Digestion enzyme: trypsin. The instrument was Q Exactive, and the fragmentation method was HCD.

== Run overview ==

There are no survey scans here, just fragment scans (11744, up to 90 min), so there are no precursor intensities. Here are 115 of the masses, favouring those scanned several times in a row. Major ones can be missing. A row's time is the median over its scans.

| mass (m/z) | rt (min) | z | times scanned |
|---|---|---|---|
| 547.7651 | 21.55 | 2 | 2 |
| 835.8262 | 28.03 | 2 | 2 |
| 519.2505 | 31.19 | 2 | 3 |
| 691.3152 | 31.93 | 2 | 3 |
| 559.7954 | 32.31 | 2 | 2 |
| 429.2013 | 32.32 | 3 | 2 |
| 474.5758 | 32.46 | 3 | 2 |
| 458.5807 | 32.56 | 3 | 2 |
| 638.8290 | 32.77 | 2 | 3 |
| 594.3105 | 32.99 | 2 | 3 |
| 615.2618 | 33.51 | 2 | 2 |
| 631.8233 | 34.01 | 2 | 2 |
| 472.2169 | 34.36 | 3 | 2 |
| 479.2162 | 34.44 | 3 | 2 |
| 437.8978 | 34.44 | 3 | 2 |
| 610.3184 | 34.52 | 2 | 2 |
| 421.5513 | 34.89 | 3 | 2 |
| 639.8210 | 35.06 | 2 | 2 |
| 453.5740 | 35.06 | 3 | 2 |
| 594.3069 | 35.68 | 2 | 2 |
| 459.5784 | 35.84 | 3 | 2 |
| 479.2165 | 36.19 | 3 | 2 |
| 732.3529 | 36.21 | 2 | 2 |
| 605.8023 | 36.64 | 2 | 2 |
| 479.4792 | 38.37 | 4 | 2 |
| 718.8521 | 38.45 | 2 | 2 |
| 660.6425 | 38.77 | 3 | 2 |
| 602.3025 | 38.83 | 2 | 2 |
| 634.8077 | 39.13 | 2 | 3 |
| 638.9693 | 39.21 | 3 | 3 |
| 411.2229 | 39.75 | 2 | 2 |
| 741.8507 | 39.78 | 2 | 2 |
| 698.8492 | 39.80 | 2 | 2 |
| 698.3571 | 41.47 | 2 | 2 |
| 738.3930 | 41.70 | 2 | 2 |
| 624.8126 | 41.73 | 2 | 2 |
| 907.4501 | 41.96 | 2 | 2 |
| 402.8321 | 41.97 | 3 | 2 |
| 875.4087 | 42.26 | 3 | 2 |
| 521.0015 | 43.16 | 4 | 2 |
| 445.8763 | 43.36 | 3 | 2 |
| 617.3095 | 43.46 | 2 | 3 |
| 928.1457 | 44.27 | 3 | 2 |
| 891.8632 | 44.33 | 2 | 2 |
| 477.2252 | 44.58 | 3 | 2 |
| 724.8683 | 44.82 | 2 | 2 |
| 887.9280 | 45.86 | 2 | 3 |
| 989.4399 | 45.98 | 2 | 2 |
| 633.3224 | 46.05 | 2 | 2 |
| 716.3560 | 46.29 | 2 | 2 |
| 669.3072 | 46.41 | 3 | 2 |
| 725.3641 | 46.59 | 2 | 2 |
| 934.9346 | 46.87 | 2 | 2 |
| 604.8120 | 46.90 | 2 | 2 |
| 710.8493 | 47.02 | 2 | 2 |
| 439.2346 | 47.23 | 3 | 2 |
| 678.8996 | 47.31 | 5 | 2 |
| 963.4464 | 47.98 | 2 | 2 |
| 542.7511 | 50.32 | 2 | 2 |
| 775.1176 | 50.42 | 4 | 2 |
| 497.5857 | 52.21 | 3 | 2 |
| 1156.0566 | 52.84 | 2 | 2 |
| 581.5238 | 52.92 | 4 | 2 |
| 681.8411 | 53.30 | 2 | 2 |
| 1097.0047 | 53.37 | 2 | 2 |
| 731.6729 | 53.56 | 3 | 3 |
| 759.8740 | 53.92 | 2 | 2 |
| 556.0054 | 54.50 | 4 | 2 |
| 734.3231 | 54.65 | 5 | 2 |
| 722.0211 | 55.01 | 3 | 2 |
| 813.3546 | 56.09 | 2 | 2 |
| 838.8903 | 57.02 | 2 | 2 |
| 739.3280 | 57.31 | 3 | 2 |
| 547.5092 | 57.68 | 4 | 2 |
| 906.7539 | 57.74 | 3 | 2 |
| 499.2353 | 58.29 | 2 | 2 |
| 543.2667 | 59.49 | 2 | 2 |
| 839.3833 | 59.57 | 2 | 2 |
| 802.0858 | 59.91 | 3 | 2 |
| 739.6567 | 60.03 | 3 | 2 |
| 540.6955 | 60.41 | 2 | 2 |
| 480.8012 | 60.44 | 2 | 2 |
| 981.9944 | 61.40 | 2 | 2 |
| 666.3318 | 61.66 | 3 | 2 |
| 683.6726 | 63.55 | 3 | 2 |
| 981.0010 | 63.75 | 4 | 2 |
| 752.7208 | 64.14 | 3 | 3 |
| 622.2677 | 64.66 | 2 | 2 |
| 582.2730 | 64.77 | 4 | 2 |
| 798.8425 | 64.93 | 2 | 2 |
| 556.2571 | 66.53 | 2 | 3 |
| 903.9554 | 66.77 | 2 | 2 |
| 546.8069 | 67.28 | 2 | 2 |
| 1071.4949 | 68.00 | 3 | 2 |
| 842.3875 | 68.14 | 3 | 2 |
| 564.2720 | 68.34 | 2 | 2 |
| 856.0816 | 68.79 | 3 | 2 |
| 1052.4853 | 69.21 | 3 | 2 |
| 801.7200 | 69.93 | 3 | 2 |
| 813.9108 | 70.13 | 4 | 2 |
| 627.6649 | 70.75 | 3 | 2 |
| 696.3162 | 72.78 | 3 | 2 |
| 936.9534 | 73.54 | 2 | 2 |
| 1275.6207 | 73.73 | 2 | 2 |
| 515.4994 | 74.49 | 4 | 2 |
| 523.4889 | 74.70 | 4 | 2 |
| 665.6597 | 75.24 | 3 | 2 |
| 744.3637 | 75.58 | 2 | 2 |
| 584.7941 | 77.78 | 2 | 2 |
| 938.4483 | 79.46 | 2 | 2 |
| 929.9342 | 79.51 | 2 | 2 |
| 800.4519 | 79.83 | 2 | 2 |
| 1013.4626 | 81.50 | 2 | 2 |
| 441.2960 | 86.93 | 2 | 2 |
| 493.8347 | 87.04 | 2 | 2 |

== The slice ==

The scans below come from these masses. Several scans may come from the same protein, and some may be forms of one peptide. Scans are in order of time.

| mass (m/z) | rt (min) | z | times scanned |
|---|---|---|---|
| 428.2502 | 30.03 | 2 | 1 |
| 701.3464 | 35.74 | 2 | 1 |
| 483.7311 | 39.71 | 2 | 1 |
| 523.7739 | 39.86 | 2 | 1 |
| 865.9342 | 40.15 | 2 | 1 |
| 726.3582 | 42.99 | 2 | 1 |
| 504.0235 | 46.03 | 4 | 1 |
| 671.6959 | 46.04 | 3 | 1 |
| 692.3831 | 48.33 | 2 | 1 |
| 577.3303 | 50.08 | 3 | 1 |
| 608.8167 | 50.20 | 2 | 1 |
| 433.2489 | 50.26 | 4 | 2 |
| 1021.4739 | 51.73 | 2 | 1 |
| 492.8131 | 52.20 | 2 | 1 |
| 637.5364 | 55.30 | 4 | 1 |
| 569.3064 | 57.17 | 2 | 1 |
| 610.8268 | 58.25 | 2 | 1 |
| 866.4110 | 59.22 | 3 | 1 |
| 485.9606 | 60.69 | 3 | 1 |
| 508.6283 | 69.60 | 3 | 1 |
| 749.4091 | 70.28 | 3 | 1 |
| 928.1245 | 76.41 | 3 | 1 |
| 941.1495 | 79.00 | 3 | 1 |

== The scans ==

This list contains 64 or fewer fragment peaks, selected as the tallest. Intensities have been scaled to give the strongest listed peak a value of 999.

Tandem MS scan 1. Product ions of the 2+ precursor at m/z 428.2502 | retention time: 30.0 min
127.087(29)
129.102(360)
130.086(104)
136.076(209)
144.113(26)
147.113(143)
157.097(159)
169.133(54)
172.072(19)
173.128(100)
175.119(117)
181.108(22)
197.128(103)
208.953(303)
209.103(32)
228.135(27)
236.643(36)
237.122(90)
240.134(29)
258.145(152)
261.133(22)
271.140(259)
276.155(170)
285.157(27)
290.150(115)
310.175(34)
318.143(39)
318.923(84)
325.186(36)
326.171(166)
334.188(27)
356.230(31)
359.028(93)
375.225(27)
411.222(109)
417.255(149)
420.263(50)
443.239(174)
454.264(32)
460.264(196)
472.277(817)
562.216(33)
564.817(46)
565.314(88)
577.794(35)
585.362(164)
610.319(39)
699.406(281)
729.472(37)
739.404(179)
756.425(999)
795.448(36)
Likeliest peptide: VGNLPVEK
Match confidence: very strong
What each peak is: 129.102 [a2], 130.086 [y1-NH3], 147.113 [y1], 157.097 [b2], 169.133 [PV-CO internal], 172.072 [GN internal], 197.128 [PV internal], 228.135 [NL internal], 236.643 [y4^2], 258.145 [y2-H2O], 271.140 [b3], 276.155 [y2], 285.157 [GNL internal], 325.186 [NLP internal], 326.171 [PVE internal], 375.225 [y3], 454.264 [y4-H2O], 472.277 [y4], 585.362 [y5], 699.406 [y6], 739.404 [y7-NH3], 756.425 [y7]

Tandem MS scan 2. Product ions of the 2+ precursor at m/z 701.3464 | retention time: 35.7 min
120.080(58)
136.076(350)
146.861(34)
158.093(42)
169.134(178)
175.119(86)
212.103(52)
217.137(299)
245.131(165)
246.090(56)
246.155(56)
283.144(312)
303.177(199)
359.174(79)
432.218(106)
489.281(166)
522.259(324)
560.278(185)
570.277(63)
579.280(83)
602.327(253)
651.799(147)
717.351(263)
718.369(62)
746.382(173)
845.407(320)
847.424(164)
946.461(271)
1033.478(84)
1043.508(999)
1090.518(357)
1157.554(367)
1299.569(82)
Likeliest peptide: IMNPTQDAVEQR
Match confidence: very strong
What each peak is: 158.093 [y1-NH3], 175.119 [y1], 212.103 [NP internal], 217.137 [a2], 245.131 [b2], 246.090 [MN internal], 303.177 [y2], 359.174 [b3], 432.218 [y3], 522.259 [y9^2], 570.277 [y10-H2O^2], 579.280 [y10^2], 602.327 [y5], 717.351 [y6], 845.407 [y7], 946.461 [y8], 1043.508 [y9], 1157.554 [y10]

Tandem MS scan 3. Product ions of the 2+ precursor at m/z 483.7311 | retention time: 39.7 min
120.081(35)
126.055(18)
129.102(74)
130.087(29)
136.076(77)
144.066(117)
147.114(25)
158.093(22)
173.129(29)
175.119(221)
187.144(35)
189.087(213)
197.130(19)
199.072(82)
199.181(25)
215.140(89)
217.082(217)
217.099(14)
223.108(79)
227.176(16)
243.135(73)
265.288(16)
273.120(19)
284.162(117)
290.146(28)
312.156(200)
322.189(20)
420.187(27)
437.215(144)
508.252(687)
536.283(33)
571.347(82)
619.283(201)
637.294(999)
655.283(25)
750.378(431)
Likeliest peptide: DTIEAFDR
Match confidence: very strong
What each peak is: 120.081 [F immonium], 158.093 [y1-NH3], 175.119 [y1], 187.144 [TI-CO internal], 189.087 [a2], 197.130 [TI-H2O internal], 199.072 [b2-H2O], 215.140 [TI internal], 217.082 [b2], 243.135 [IE internal], 273.120 [y2-NH3], 290.146 [y2], 312.156 [b3-H2O], 420.187 [y3-NH3], 437.215 [y3], 508.252 [y4], 619.283 [y5-H2O], 637.294 [y5], 750.378 [y6]

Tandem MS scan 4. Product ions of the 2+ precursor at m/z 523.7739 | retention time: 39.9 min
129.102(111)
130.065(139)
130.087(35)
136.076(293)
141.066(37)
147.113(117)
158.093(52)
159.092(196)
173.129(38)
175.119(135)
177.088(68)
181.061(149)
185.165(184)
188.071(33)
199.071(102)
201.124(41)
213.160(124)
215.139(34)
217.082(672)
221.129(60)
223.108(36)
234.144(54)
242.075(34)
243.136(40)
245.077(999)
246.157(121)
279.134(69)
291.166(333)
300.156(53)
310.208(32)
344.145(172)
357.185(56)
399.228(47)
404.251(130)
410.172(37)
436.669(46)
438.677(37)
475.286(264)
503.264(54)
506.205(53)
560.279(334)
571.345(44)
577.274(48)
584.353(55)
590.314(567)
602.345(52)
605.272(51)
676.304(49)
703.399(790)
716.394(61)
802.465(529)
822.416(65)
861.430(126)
Likeliest peptide: DEVIDAIGSK
Match confidence: very strong
What each peak is: 129.102 [y1-H2O], 130.087 [y1-NH3], 147.113 [y1], 185.165 [VI-CO internal], 213.160 [VI internal], 217.082 [a2], 234.144 [y2], 245.077 [b2], 291.166 [y3], 300.156 [IDA internal], 344.145 [b3], 404.251 [y4], 475.286 [y5], 590.314 [y6], 703.399 [y7], 802.465 [y8]

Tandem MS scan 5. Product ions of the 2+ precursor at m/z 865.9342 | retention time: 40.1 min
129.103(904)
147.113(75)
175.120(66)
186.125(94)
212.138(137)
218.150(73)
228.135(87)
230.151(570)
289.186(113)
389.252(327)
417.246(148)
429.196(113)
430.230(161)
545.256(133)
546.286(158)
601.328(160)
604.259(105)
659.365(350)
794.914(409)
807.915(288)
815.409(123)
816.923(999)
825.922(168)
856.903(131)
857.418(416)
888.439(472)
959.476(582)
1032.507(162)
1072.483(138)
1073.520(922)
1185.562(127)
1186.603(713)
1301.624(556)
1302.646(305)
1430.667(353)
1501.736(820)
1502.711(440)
Likeliest peptide: TKAEDLNANDIEQAAK
Match confidence: very strong
What each peak is: 129.103 [y1-H2O], 147.113 [y1], 212.138 [b2-H2O], 218.150 [y2], 228.135 [LN internal], 230.151 [b2], 289.186 [y3], 417.246 [y4], 429.196 [AEDL internal], 430.230 [b4], 545.256 [b5], 546.286 [y5], 659.365 [y6], 815.409 [y15^2], 857.418 [p-NH3^2], 888.439 [y8], 959.476 [y9], 1072.483 [b10], 1073.520 [y10], 1185.562 [b11], 1186.603 [y11], 1301.624 [y12], 1430.667 [y13]

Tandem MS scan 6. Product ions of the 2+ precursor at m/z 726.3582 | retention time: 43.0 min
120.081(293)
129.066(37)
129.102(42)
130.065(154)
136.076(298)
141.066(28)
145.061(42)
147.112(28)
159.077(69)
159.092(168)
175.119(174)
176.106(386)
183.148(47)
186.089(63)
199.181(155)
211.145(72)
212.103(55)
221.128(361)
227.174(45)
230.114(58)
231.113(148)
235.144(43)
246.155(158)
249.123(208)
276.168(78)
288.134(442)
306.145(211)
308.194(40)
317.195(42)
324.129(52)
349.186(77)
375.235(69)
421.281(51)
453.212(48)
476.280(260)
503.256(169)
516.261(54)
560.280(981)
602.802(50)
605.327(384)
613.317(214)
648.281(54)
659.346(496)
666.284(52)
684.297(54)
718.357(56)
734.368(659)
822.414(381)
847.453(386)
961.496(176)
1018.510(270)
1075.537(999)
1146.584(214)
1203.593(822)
Likeliest peptide: FTGAGGNLEETVTR
Match confidence: very strong
What each peak is: 120.081 [F immonium], 129.066 [GA internal], 141.066 [TG-H2O internal], 159.077 [TG internal], 175.119 [y1], 186.089 [GAG internal], 212.103 [TGA-H2O internal], 221.128 [a2], 230.114 [TGA internal], 231.113 [b2-H2O], 249.123 [b2], 276.168 [y2], 288.134 [b3-H2O], 306.145 [b3], 375.235 [y3], 476.280 [y4], 605.327 [y5], 718.357 [b8], 734.368 [y6], 847.453 [y7], 961.496 [y8], 1018.510 [y9], 1075.537 [y10], 1146.584 [y11], 1203.593 [y12]

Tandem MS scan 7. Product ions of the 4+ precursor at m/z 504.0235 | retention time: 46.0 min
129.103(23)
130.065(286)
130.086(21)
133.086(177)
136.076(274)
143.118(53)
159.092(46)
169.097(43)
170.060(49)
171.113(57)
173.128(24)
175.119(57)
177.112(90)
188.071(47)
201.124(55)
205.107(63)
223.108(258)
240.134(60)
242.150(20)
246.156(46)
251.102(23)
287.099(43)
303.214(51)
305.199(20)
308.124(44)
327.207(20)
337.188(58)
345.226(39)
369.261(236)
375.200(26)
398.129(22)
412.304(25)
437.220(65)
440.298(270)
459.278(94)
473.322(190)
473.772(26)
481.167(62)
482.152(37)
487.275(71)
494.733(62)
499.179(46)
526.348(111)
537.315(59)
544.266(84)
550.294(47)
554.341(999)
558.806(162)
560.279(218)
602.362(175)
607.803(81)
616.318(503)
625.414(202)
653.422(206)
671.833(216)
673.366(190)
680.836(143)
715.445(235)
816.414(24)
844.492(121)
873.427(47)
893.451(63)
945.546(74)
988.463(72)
Likeliest peptide: RLVANVEN[Deamidated]GNTELEGLRK
Match confidence: strong
What each peak is: 129.103 [y1-H2O], 130.086 [y1-NH3], 143.118 [VA-CO internal], 171.113 [VA internal], 287.099 [N[Deamidated]GN internal], 303.214 [y2], 327.207 [b6^2], 369.261 [b3], 412.304 [a4], 440.298 [b4], 473.322 [y4], 526.348 [a5], 537.315 [b5-NH3], 550.294 [y10-NH3^2], 554.341 [b5], 558.806 [y10^2], 602.362 [y5], 607.803 [y11-NH3^2], 616.318 [y11^2], 671.833 [y12-H2O^2], 680.836 [y12^2], 715.445 [y6], 844.492 [y7], 945.546 [y8]

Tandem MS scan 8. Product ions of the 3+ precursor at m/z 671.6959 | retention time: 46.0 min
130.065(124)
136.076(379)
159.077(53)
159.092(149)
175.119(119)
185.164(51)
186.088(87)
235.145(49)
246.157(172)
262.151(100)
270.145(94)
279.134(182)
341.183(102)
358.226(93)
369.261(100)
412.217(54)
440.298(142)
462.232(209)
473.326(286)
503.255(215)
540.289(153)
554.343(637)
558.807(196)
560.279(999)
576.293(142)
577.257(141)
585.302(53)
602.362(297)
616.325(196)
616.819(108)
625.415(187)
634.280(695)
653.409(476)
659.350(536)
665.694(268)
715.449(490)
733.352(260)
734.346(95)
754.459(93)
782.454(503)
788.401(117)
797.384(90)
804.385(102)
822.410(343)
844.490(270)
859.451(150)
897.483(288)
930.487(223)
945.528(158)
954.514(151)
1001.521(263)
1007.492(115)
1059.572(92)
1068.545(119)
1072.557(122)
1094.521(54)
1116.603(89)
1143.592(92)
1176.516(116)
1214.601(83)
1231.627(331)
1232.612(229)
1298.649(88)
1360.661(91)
The same neutral mass as scan 7, at another charge and at about the same time. Recurring here: scan 7's b5, y4, y5, y6, y7, y8, y10^2 and y11^2.
Likeliest peptide: RLVANVEN[Deamidated]GNTELEGLRK
Match confidence: very strong
What each peak is: 186.088 [AN internal], 358.226 [y6^2], 369.261 [b3], 440.298 [b4], 473.326 [y4], 554.343 [b5], 558.807 [y10^2], 576.293 [b11-H2O^2], 585.302 [b11^2], 602.362 [y5], 616.325 [y11^2], 625.415 [a6], 653.409 [b6], 665.694 [p-H2O^3], 715.449 [y6], 754.459 [a7], 782.454 [b7], 844.490 [y7], 897.483 [b8], 945.528 [y8], 954.514 [b9], 1059.572 [y9], 1068.545 [b10], 1116.603 [y10], 1214.601 [y11-NH3], 1231.627 [y11], 1298.649 [b12], 1360.661 [y12]

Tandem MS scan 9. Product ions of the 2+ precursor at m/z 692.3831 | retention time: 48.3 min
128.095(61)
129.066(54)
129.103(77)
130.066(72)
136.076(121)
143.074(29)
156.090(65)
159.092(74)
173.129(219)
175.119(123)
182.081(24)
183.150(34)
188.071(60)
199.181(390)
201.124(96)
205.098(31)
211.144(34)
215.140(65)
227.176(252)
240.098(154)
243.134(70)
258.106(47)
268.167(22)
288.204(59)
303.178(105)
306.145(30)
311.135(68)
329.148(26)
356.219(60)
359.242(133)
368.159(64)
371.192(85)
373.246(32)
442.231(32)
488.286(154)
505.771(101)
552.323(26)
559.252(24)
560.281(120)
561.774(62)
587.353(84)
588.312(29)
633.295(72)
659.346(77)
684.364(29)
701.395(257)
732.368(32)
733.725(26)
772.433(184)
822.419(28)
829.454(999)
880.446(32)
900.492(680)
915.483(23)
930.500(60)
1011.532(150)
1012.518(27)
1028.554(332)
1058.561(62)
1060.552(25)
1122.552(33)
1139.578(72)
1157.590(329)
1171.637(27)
Likeliest peptide: LLEQAGANVEALR
Match confidence: very strong
What each peak is: 129.066 [AG internal], 175.119 [y1], 199.181 [a2], 215.140 [LE-CO internal], 227.176 [b2], 243.134 [LE internal], 288.204 [y2], 311.135 [EQA-H2O internal], 329.148 [EQA internal], 356.219 [b3], 359.242 [y3], 371.192 [LEQ internal], 442.231 [LEQA internal], 488.286 [y4], 505.771 [y10-H2O^2], 587.353 [y5], 684.364 [y6-NH3], 701.395 [y6], 772.433 [y7], 829.454 [y8], 900.492 [y9], 1011.532 [y10-NH3], 1028.554 [y10], 1139.578 [y11-H2O], 1157.590 [y11]

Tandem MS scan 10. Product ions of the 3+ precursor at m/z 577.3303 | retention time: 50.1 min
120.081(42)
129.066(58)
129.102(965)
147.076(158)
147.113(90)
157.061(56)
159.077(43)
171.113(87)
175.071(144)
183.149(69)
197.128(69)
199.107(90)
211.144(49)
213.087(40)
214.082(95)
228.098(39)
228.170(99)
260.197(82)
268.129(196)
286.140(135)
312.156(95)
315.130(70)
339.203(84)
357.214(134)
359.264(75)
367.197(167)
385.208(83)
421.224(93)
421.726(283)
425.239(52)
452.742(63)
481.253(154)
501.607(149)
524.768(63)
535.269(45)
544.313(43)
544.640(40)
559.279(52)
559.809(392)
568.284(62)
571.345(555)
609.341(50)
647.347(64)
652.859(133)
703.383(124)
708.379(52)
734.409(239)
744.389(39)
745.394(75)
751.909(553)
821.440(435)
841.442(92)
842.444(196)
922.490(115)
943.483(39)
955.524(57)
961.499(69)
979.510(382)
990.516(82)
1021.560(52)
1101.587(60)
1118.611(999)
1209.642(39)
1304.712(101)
Likeliest peptide: VKPTSVPAFRPGAQFK
Match confidence: very strong
What each peak is: 120.081 [F immonium], 129.102 [y1-H2O], 147.113 [y1], 211.144 [b2-NH3], 228.170 [b2], 268.129 [PTS-H2O internal], 286.140 [PTS internal], 385.208 [PTSV internal], 501.607 [y14^3], 559.809 [y10^2], 609.341 [y11^2], 647.347 [y6], 652.859 [y12^2], 703.383 [y13^2], 751.909 [y14^2], 1021.560 [y9], 1101.587 [y10-NH3], 1118.611 [y10], 1304.712 [y12]
Apparently also in the isolation window: SSGTSYPDVLK/2 at m/z 577.29, with 175.071 [b2], 260.197 [y2], 359.264 [y3], 571.345 [y5], 734.409 [y6], 821.440 [y7], 922.490 [y8], 979.510 [y9]

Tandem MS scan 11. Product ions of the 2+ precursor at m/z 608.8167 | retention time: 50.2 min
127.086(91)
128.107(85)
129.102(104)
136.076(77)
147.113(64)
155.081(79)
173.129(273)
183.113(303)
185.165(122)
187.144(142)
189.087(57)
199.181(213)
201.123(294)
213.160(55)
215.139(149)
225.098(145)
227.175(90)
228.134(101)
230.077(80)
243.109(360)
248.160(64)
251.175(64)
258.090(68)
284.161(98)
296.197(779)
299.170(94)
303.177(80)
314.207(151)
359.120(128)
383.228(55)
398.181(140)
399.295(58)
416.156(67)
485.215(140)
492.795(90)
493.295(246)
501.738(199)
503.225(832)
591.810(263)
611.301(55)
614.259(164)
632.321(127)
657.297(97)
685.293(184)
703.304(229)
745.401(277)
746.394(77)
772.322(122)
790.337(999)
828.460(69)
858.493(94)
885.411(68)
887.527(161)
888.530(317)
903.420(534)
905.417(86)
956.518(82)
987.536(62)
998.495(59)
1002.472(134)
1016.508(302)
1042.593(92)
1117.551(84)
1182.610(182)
Likeliest peptide: VTLLSAEPYHS
Match confidence: very strong
What each peak is: 136.076 [Y immonium], 173.129 [a2], 183.113 [b2-H2O], 187.144 [TL-CO internal], 199.181 [LL-CO internal], 201.123 [b2], 215.139 [TL internal], 225.098 [y2-H2O], 227.175 [LL internal], 243.109 [y2], 296.197 [b3-H2O], 314.207 [b3], 398.181 [PYH internal], 485.215 [y4-H2O], 503.225 [y4], 614.259 [y5-H2O], 685.293 [y6-H2O], 703.304 [y6], 772.322 [y7-H2O], 790.337 [y7], 885.411 [y8-H2O], 903.420 [y8], 998.495 [y9-H2O], 1016.508 [y9], 1117.551 [y10]

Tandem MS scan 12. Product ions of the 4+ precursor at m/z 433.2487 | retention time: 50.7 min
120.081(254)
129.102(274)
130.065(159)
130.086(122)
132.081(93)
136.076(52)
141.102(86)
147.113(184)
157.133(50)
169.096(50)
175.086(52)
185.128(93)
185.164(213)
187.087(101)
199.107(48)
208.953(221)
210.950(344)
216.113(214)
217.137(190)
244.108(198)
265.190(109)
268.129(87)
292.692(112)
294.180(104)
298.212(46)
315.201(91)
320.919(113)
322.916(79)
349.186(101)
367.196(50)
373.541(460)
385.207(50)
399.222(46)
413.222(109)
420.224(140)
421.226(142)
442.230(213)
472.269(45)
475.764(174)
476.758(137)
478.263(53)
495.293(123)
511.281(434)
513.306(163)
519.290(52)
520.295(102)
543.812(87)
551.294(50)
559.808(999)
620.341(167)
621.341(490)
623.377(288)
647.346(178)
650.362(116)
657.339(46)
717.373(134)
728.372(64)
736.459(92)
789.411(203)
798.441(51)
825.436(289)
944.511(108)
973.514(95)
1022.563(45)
The same neutral mass as scan 10, at another charge. Shared peaks include scan 10's y1, y6 and y10^2.
Likeliest peptide: VKPTSVPAFRPGAQFK
Match confidence: strong
What each peak is: 120.081 [F immonium], 129.102 [y1-H2O], 130.086 [y1-NH3], 147.113 [y1], 294.180 [y2], 373.541 [y10^3], 385.207 [PTSV internal], 472.269 [PAFR internal], 475.764 [y8^2], 495.293 [b5-H2O], 511.281 [y9^2], 513.306 [b5], 551.294 [y10-NH3^2], 559.808 [y10^2], 647.346 [y6]

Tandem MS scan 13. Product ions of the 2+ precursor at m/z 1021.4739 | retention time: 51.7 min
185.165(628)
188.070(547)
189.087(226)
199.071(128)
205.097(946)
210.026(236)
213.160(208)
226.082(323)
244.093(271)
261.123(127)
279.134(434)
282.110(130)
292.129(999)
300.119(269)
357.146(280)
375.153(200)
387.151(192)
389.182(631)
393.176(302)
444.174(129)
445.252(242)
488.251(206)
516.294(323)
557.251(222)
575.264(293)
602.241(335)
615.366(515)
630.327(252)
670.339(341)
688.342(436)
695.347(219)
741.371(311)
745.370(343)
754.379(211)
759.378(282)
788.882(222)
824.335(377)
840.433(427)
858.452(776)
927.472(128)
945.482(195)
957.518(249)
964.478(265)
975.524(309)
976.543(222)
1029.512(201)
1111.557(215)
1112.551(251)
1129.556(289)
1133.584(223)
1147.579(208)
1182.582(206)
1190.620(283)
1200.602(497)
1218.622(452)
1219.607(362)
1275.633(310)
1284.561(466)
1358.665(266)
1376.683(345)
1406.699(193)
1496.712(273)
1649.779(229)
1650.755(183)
Likeliest peptide: ENPPHIAVSTTAGTGSETSW
Match confidence: very strong
What each peak is: 189.087 [ST internal], 205.097 [y1], 226.082 [b2-H2O], 244.093 [b2], 292.129 [y2], 375.153 [TGSE internal], 393.176 [y3], 516.294 [PPHIA internal], 557.251 [b5-H2O], 575.264 [b5], 615.366 [PPHIAV internal], 670.339 [b6-H2O], 688.342 [b6], 741.371 [b7-H2O], 759.378 [b7], 824.335 [y8], 840.433 [b8-H2O], 858.452 [b8], 927.472 [b9-H2O], 945.482 [b9], 1029.512 [b10-NH3], 1129.556 [b11-H2O], 1147.579 [b11], 1190.620 [a12], 1200.602 [b12-H2O], 1218.622 [b12], 1275.633 [b13], 1358.665 [b14-H2O], 1376.683 [b14], 1649.779 [b17]

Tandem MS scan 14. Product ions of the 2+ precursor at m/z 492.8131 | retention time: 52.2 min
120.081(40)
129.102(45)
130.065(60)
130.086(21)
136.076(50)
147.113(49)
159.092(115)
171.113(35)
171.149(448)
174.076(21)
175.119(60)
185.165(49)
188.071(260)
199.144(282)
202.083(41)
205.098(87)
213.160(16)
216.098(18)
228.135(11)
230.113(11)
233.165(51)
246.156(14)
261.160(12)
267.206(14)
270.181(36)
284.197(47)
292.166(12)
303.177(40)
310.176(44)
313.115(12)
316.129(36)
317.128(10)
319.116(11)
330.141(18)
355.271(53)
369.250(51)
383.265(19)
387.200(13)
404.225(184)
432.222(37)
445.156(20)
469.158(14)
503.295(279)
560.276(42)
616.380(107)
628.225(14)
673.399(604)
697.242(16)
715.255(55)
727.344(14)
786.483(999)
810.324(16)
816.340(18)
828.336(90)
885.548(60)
Likeliest peptide: VVLGLVTGAR
Match confidence: very strong
What each peak is: 171.113 [LG internal], 171.149 [a2], 175.119 [y1], 185.165 [VL-CO internal], 199.144 [b2], 213.160 [VL internal], 230.113 [TGA internal], 246.156 [y2], 270.181 [VLG internal], 284.197 [LGL internal], 303.177 [y3], 369.250 [b4], 383.265 [VLGL internal], 387.200 [y4-NH3], 404.225 [y4], 503.295 [y5], 616.380 [y6], 673.399 [y7], 786.483 [y8], 885.548 [y9]

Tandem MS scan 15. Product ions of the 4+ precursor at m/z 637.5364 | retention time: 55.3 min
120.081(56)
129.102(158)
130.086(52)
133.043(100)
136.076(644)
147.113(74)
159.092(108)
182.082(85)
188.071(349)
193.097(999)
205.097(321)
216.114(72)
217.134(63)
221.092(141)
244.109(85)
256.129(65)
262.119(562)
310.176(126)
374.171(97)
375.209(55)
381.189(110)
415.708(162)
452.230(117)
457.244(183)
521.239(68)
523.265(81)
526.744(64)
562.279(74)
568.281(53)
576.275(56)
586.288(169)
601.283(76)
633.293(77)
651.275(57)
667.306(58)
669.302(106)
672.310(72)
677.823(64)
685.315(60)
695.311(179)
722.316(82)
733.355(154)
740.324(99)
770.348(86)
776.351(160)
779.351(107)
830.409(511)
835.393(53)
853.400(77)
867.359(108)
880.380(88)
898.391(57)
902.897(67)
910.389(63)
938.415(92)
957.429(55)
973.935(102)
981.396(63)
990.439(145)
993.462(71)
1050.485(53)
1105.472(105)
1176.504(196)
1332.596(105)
Likeliest peptide: GYSGVHAAGDGDKGVADC[Carbamidomethyl]PFEFYK
Match confidence: very strong
What each peak is: 120.081 [F immonium], 129.102 [y1-H2O], 130.086 [y1-NH3], 133.043 [C(cam) immonium], 136.076 [Y immonium], 147.113 [y1], 193.097 [a2], 221.092 [b2], 310.176 [y2], 374.171 [PFE internal], 381.189 [SGVH internal], 415.708 [y6^2], 457.244 [y3], 521.239 [PFEF internal], 568.281 [y4-H2O], 586.288 [y4], 672.310 [b7], 695.311 [y19^3], 733.355 [y5], 770.348 [b17-H2O^2], 776.351 [y22^3], 779.351 [b17^2], 830.409 [y6], 902.897 [y16^2], 938.415 [y17^2], 973.935 [y18^2], 990.439 [y7], 1105.472 [y8], 1176.504 [y9], 1332.596 [y11]

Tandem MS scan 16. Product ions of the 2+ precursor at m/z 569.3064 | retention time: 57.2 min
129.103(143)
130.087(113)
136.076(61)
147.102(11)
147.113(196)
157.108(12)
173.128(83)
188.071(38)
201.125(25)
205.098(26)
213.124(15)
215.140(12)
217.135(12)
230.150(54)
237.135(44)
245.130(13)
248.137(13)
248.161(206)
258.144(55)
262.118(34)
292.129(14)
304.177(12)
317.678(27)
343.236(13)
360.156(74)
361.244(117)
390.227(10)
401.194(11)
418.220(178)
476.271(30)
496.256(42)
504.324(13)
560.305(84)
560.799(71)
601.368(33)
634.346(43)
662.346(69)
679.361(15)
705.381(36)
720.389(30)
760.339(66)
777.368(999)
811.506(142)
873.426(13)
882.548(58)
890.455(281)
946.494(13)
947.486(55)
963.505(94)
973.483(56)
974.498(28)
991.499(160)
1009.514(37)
Likeliest peptide: RFNPFDLTK
Match confidence: very strong
What each peak is: 129.103 [y1-H2O], 130.087 [y1-NH3], 147.113 [y1], 215.140 [LT internal], 217.135 [PF-CO internal], 230.150 [y2-H2O], 245.130 [PF internal], 248.161 [y2], 258.144 [b4^2], 262.118 [FN internal], 304.177 [b2], 343.236 [y3-H2O], 360.156 [PFD internal], 361.244 [y3], 390.227 [a3], 401.194 [b3-NH3], 418.220 [b3], 476.271 [y4], 496.256 [b8^2], 560.305 [p-H2O^2], 560.799 [p-NH3^2], 634.346 [a5], 662.346 [b5], 720.389 [y6], 760.339 [b6-NH3], 777.368 [b6], 873.426 [b7-NH3], 890.455 [b7], 963.505 [y8-H2O], 973.483 [b8-H2O], 991.499 [b8]

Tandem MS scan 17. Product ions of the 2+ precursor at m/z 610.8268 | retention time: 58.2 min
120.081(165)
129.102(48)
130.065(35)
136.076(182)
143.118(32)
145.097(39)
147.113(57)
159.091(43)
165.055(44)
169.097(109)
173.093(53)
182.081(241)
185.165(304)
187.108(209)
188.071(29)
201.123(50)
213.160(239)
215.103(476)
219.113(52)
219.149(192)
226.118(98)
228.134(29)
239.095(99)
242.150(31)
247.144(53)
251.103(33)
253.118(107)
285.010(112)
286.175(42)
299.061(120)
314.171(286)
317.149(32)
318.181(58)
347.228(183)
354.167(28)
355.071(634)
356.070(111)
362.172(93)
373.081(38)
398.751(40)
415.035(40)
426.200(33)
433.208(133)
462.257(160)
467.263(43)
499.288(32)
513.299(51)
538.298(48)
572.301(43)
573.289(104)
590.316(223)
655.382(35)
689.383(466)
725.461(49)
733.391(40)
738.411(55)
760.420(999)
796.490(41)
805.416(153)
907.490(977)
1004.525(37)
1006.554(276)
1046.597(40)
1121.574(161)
Likeliest peptide: VDVFAVQDSLK
Match confidence: very strong
What each peak is: 120.081 [F immonium], 129.102 [y1-H2O], 147.113 [y1], 187.108 [a2], 201.123 [SL internal], 215.103 [b2], 219.113 [FA internal], 219.149 [VF-CO internal], 228.134 [VQ internal], 247.144 [VF internal], 286.175 [a3], 314.171 [b3], 318.181 [VFA internal], 347.228 [y3], 362.172 [DVF internal], 433.208 [DVFA internal], 462.257 [y4], 572.301 [y5-H2O], 573.289 [y5-NH3], 590.316 [y5], 689.383 [y6], 760.420 [y7], 907.490 [y8], 1006.554 [y9], 1121.574 [y10]

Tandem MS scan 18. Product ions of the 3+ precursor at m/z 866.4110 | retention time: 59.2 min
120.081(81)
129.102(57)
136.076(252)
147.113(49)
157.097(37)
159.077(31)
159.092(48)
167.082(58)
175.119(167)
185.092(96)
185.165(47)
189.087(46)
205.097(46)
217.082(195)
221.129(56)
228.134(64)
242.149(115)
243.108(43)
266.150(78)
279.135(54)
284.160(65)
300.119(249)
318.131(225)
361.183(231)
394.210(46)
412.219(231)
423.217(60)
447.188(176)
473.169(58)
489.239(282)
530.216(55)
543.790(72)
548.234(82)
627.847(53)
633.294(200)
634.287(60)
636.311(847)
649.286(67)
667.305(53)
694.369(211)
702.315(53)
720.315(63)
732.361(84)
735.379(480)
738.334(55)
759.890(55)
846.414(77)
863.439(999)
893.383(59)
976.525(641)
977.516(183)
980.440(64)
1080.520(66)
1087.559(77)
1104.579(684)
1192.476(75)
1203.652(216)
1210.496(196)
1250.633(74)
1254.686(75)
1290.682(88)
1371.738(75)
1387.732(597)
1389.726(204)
Likeliest peptide: SETFTTADDNQPSVQIQVFQGER
Match confidence: very strong
What each peak is: 120.081 [F immonium], 157.097 [PS-CO internal], 167.082 [PS-H2O internal], 175.119 [y1], 185.092 [PS internal], 189.087 [a2], 217.082 [b2], 228.134 [VQ internal], 242.149 [QI internal], 243.108 [NQ internal], 266.150 [PSV-H2O internal], 284.160 [PSV internal], 300.119 [b3-H2O], 318.131 [b3], 361.183 [y3], 412.219 [QPSV internal], 423.217 [y7-H2O^2], 447.188 [b4-H2O], 489.239 [y4], 543.790 [y9-H2O^2], 548.234 [b5-H2O], 636.311 [y5], 649.286 [b6-H2O], 667.305 [b6], 694.369 [y12^2], 720.315 [b7-H2O], 735.379 [y6], 738.334 [b7], 846.414 [y7-NH3], 863.439 [y7], 976.525 [y8], 1087.559 [y9-NH3], 1104.579 [y9], 1192.476 [b11-H2O], 1203.652 [y10], 1210.496 [b11], 1290.682 [y11], 1387.732 [y12]

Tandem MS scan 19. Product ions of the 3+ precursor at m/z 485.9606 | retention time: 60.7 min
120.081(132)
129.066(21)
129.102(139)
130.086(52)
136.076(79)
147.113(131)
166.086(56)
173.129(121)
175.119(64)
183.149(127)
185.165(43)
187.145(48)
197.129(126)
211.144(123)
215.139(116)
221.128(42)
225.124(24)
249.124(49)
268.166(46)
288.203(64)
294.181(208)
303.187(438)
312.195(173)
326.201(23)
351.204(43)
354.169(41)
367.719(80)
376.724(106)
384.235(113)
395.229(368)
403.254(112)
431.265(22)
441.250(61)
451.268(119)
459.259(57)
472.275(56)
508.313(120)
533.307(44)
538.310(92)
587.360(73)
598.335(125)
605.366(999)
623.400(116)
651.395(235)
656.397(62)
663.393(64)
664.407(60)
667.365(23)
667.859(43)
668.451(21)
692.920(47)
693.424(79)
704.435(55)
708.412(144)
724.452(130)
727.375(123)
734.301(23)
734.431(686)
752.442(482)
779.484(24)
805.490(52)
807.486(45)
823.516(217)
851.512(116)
Likeliest peptide: AGVRPGLTVPITFK
Match confidence: very strong
What each peak is: 120.081 [F immonium], 129.066 [b2], 129.102 [y1-H2O], 130.086 [y1-NH3], 147.113 [y1], 183.149 [PI-CO internal], 187.145 [LT-CO internal], 197.129 [VP internal], 211.144 [PI internal], 215.139 [LT internal], 221.128 [TF-CO internal], 249.124 [TF internal], 268.166 [PGL internal], 294.181 [y2], 303.187 [y5^2], 312.195 [PIT internal], 326.201 [b7^2], 367.719 [b8-H2O^2], 376.724 [b8^2], 384.235 [b4], 395.229 [y3], 459.259 [PITF internal], 508.313 [y4], 538.310 [b6], 587.360 [y5-H2O], 605.366 [y5], 623.400 [a7], 651.395 [b7], 664.407 [y12^2], 692.920 [y13^2], 693.424 [y13^2 isotope], 704.435 [y6], 724.452 [a8], 734.431 [b8-H2O], 752.442 [b8], 805.490 [y7], 823.516 [a9], 851.512 [b9]

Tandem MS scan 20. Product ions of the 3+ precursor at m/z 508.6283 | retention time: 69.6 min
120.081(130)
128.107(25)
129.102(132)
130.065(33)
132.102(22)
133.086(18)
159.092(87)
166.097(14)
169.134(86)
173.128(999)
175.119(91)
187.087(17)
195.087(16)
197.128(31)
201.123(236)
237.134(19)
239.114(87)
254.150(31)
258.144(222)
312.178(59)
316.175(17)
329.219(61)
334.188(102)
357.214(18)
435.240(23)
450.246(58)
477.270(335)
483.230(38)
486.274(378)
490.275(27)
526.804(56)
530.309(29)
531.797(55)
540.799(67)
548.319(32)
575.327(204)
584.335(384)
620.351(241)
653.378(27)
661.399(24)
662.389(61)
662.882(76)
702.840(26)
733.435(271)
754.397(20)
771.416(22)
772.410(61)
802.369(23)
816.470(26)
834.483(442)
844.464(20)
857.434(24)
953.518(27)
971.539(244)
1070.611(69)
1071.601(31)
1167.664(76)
Likeliest peptide: SLGVPVHTLLGGAFR
Match confidence: very strong
What each peak is: 120.081 [F immonium], 169.134 [VP-CO internal], 173.128 [a2], 175.119 [y1], 197.128 [VP internal], 201.123 [b2], 237.134 [VH internal], 239.114 [HT internal], 254.150 [GVP internal], 258.144 [b3], 329.219 [a4], 334.188 [PVH internal], 357.214 [b4], 450.246 [y4], 477.270 [y9-H2O^2], 486.274 [y9^2], 526.804 [y10-H2O^2], 548.319 [PVHTL internal], 575.327 [y11-H2O^2], 584.335 [y11^2], 620.351 [y6], 653.378 [y13-H2O^2], 661.399 [PVHTLL internal], 733.435 [y7], 816.470 [y8-H2O], 834.483 [y8], 971.539 [y9], 1070.611 [y10], 1167.664 [y11]

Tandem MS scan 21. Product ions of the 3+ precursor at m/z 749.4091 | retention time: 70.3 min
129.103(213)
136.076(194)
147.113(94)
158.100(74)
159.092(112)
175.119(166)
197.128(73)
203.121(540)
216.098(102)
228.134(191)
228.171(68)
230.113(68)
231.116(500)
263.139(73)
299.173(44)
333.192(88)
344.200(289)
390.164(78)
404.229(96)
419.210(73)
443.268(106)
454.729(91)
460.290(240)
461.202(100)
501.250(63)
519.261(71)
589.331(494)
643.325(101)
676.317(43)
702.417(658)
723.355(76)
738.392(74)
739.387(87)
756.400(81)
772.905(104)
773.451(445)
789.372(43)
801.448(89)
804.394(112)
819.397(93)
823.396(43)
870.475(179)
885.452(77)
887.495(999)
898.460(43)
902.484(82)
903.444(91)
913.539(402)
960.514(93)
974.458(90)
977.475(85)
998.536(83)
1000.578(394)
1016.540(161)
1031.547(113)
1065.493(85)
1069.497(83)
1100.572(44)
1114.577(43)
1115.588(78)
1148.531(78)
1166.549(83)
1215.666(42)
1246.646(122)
Likeliest peptide: MVIVKPYEASQLNAIETAIR
Match confidence: very strong
What each peak is: 136.076 [Y immonium], 175.119 [y1], 203.121 [a2], 216.098 [SQ internal], 228.134 [LN internal], 228.171 [VK internal], 231.116 [b2], 299.173 [LNA internal], 344.200 [b3], 390.164 [PYE internal], 443.268 [b4], 460.290 [y4], 461.202 [PYEA internal], 589.331 [y5], 702.417 [y6], 772.905 [b14^2], 773.451 [y7], 870.475 [y8-NH3], 885.452 [b16-NH3^2], 887.495 [y8], 902.484 [y16^2], 960.514 [b8], 1000.578 [y9], 1031.547 [b9], 1100.572 [b10-H2O], 1215.666 [y11], 1246.646 [b11]

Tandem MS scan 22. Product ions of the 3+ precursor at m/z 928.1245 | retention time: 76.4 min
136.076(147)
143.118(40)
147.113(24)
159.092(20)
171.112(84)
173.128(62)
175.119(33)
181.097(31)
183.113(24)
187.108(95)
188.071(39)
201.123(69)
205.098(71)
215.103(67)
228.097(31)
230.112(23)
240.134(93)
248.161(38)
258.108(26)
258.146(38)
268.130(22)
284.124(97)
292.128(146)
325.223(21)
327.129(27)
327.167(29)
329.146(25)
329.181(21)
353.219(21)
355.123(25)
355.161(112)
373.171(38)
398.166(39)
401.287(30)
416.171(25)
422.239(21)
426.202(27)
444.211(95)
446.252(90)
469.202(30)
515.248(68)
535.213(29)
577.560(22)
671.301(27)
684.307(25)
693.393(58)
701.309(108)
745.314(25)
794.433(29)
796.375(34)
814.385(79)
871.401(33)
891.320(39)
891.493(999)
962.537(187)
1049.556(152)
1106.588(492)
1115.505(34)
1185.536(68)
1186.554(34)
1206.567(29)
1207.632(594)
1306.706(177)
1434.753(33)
Likeliest peptide: DVSAAADALGNEAYQVTGSAPTYEILR
Match confidence: very strong
What each peak is: 136.076 [Y immonium], 143.118 [LG-CO internal], 171.112 [LG internal], 173.128 [VT-CO internal], 175.119 [y1], 183.113 [VT-H2O internal], 187.108 [a2], 201.123 [VT internal], 215.103 [b2], 230.112 [SAA internal], 240.134 [VSA-H2O internal], 258.108 [AAD internal], 258.146 [VSA internal], 284.124 [b3-H2O], 292.128 [YQ internal], 329.146 [AAAD internal], 329.181 [QVT internal], 355.161 [b4-H2O], 373.171 [b4], 401.287 [y3], 426.202 [b5-H2O], 444.211 [b5], 446.252 [y7^2], 515.248 [b6], 693.393 [y5], 701.309 [b8], 794.433 [y6], 796.375 [b9-H2O], 814.385 [b9], 871.401 [b10], 891.493 [y7], 962.537 [y8], 1049.556 [y9], 1106.588 [y10], 1185.536 [b13], 1207.632 [y11], 1306.706 [y12], 1434.753 [y13]

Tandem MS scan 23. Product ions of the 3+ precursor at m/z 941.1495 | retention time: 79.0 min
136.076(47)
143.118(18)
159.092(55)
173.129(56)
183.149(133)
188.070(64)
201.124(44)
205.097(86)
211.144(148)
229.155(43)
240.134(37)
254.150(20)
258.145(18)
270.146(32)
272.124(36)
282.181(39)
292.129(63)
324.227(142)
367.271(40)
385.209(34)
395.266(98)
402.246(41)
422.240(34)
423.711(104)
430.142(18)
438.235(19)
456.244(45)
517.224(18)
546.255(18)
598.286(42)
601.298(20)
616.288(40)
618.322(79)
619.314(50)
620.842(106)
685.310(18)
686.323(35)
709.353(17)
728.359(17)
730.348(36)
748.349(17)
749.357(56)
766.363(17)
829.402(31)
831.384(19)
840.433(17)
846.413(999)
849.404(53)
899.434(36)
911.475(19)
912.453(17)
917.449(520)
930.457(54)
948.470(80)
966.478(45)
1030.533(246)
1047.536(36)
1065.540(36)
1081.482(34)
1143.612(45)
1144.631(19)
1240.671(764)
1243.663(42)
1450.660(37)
Likeliest peptide: TTSIAYETVVGSDGSLPLLAPMSEVAGR
Match confidence: strong
What each peak is: 136.076 [Y immonium], 173.129 [SI-CO internal], 183.149 [LP-CO internal], 201.124 [SI internal], 211.144 [LP internal], 240.134 [GSL-H2O internal], 258.145 [GSL internal], 272.124 [b3-H2O], 282.181 [LAP internal], 324.227 [LPL internal], 385.209 [b4-H2O], 395.266 [PLLA internal], 402.246 [y4], 423.711 [y8^2], 456.244 [b5-H2O], 601.298 [y6-NH3], 618.322 [y6], 619.314 [b6-H2O], 620.842 [y12^2], 748.349 [b7-H2O], 749.357 [y7], 766.363 [b7], 846.413 [y8], 849.404 [b8-H2O], 899.434 [y9-H2O], 917.449 [y9], 948.470 [b9-H2O], 966.478 [b9], 1030.533 [y10], 1047.536 [b10-H2O], 1065.540 [b10], 1143.612 [y11], 1240.671 [y12], 1450.660 [b15-H2O]

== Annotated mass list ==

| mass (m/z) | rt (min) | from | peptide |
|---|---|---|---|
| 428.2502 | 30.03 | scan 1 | VGNLPVEK |
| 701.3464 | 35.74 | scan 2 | IMNPTQDAVEQR |
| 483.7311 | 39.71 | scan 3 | DTIEAFDR |
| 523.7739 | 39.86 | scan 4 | DEVIDAIGSK |
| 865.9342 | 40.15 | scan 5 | TKAEDLNANDIEQAAK |
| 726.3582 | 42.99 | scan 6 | FTGAGGNLEETVTR |
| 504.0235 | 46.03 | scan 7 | RLVANVEN[Deamidated]GNTELEGLRK |
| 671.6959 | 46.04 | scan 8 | RLVANVEN[Deamidated]GNTELEGLRK |
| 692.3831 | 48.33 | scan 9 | LLEQAGANVEALR |
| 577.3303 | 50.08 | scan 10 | VKPTSVPAFRPGAQFK |
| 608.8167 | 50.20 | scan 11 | VTLLSAEPYHS |
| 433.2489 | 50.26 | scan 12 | VKPTSVPAFRPGAQFK |
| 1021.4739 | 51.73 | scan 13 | ENPPHIAVSTTAGTGSETSW |
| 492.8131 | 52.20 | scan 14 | VVLGLVTGAR |
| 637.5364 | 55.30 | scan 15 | GYSGVHAAGDGDKGVADC[Carbamidomethyl]PFEFYK |
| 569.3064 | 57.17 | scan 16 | RFNPFDLTK |
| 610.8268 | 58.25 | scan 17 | VDVFAVQDSLK |
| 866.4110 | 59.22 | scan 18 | SETFTTADDNQPSVQIQVFQGER |
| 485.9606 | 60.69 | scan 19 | AGVRPGLTVPITFK |
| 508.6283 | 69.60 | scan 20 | SLGVPVHTLLGGAFR |
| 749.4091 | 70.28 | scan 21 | MVIVKPYEASQLNAIETAIR |
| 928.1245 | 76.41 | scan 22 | DVSAAADALGNEAYQVTGSAPTYEILR |
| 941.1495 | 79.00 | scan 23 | TTSIAYETVVGSDGSLPLLAPMSEVAGR |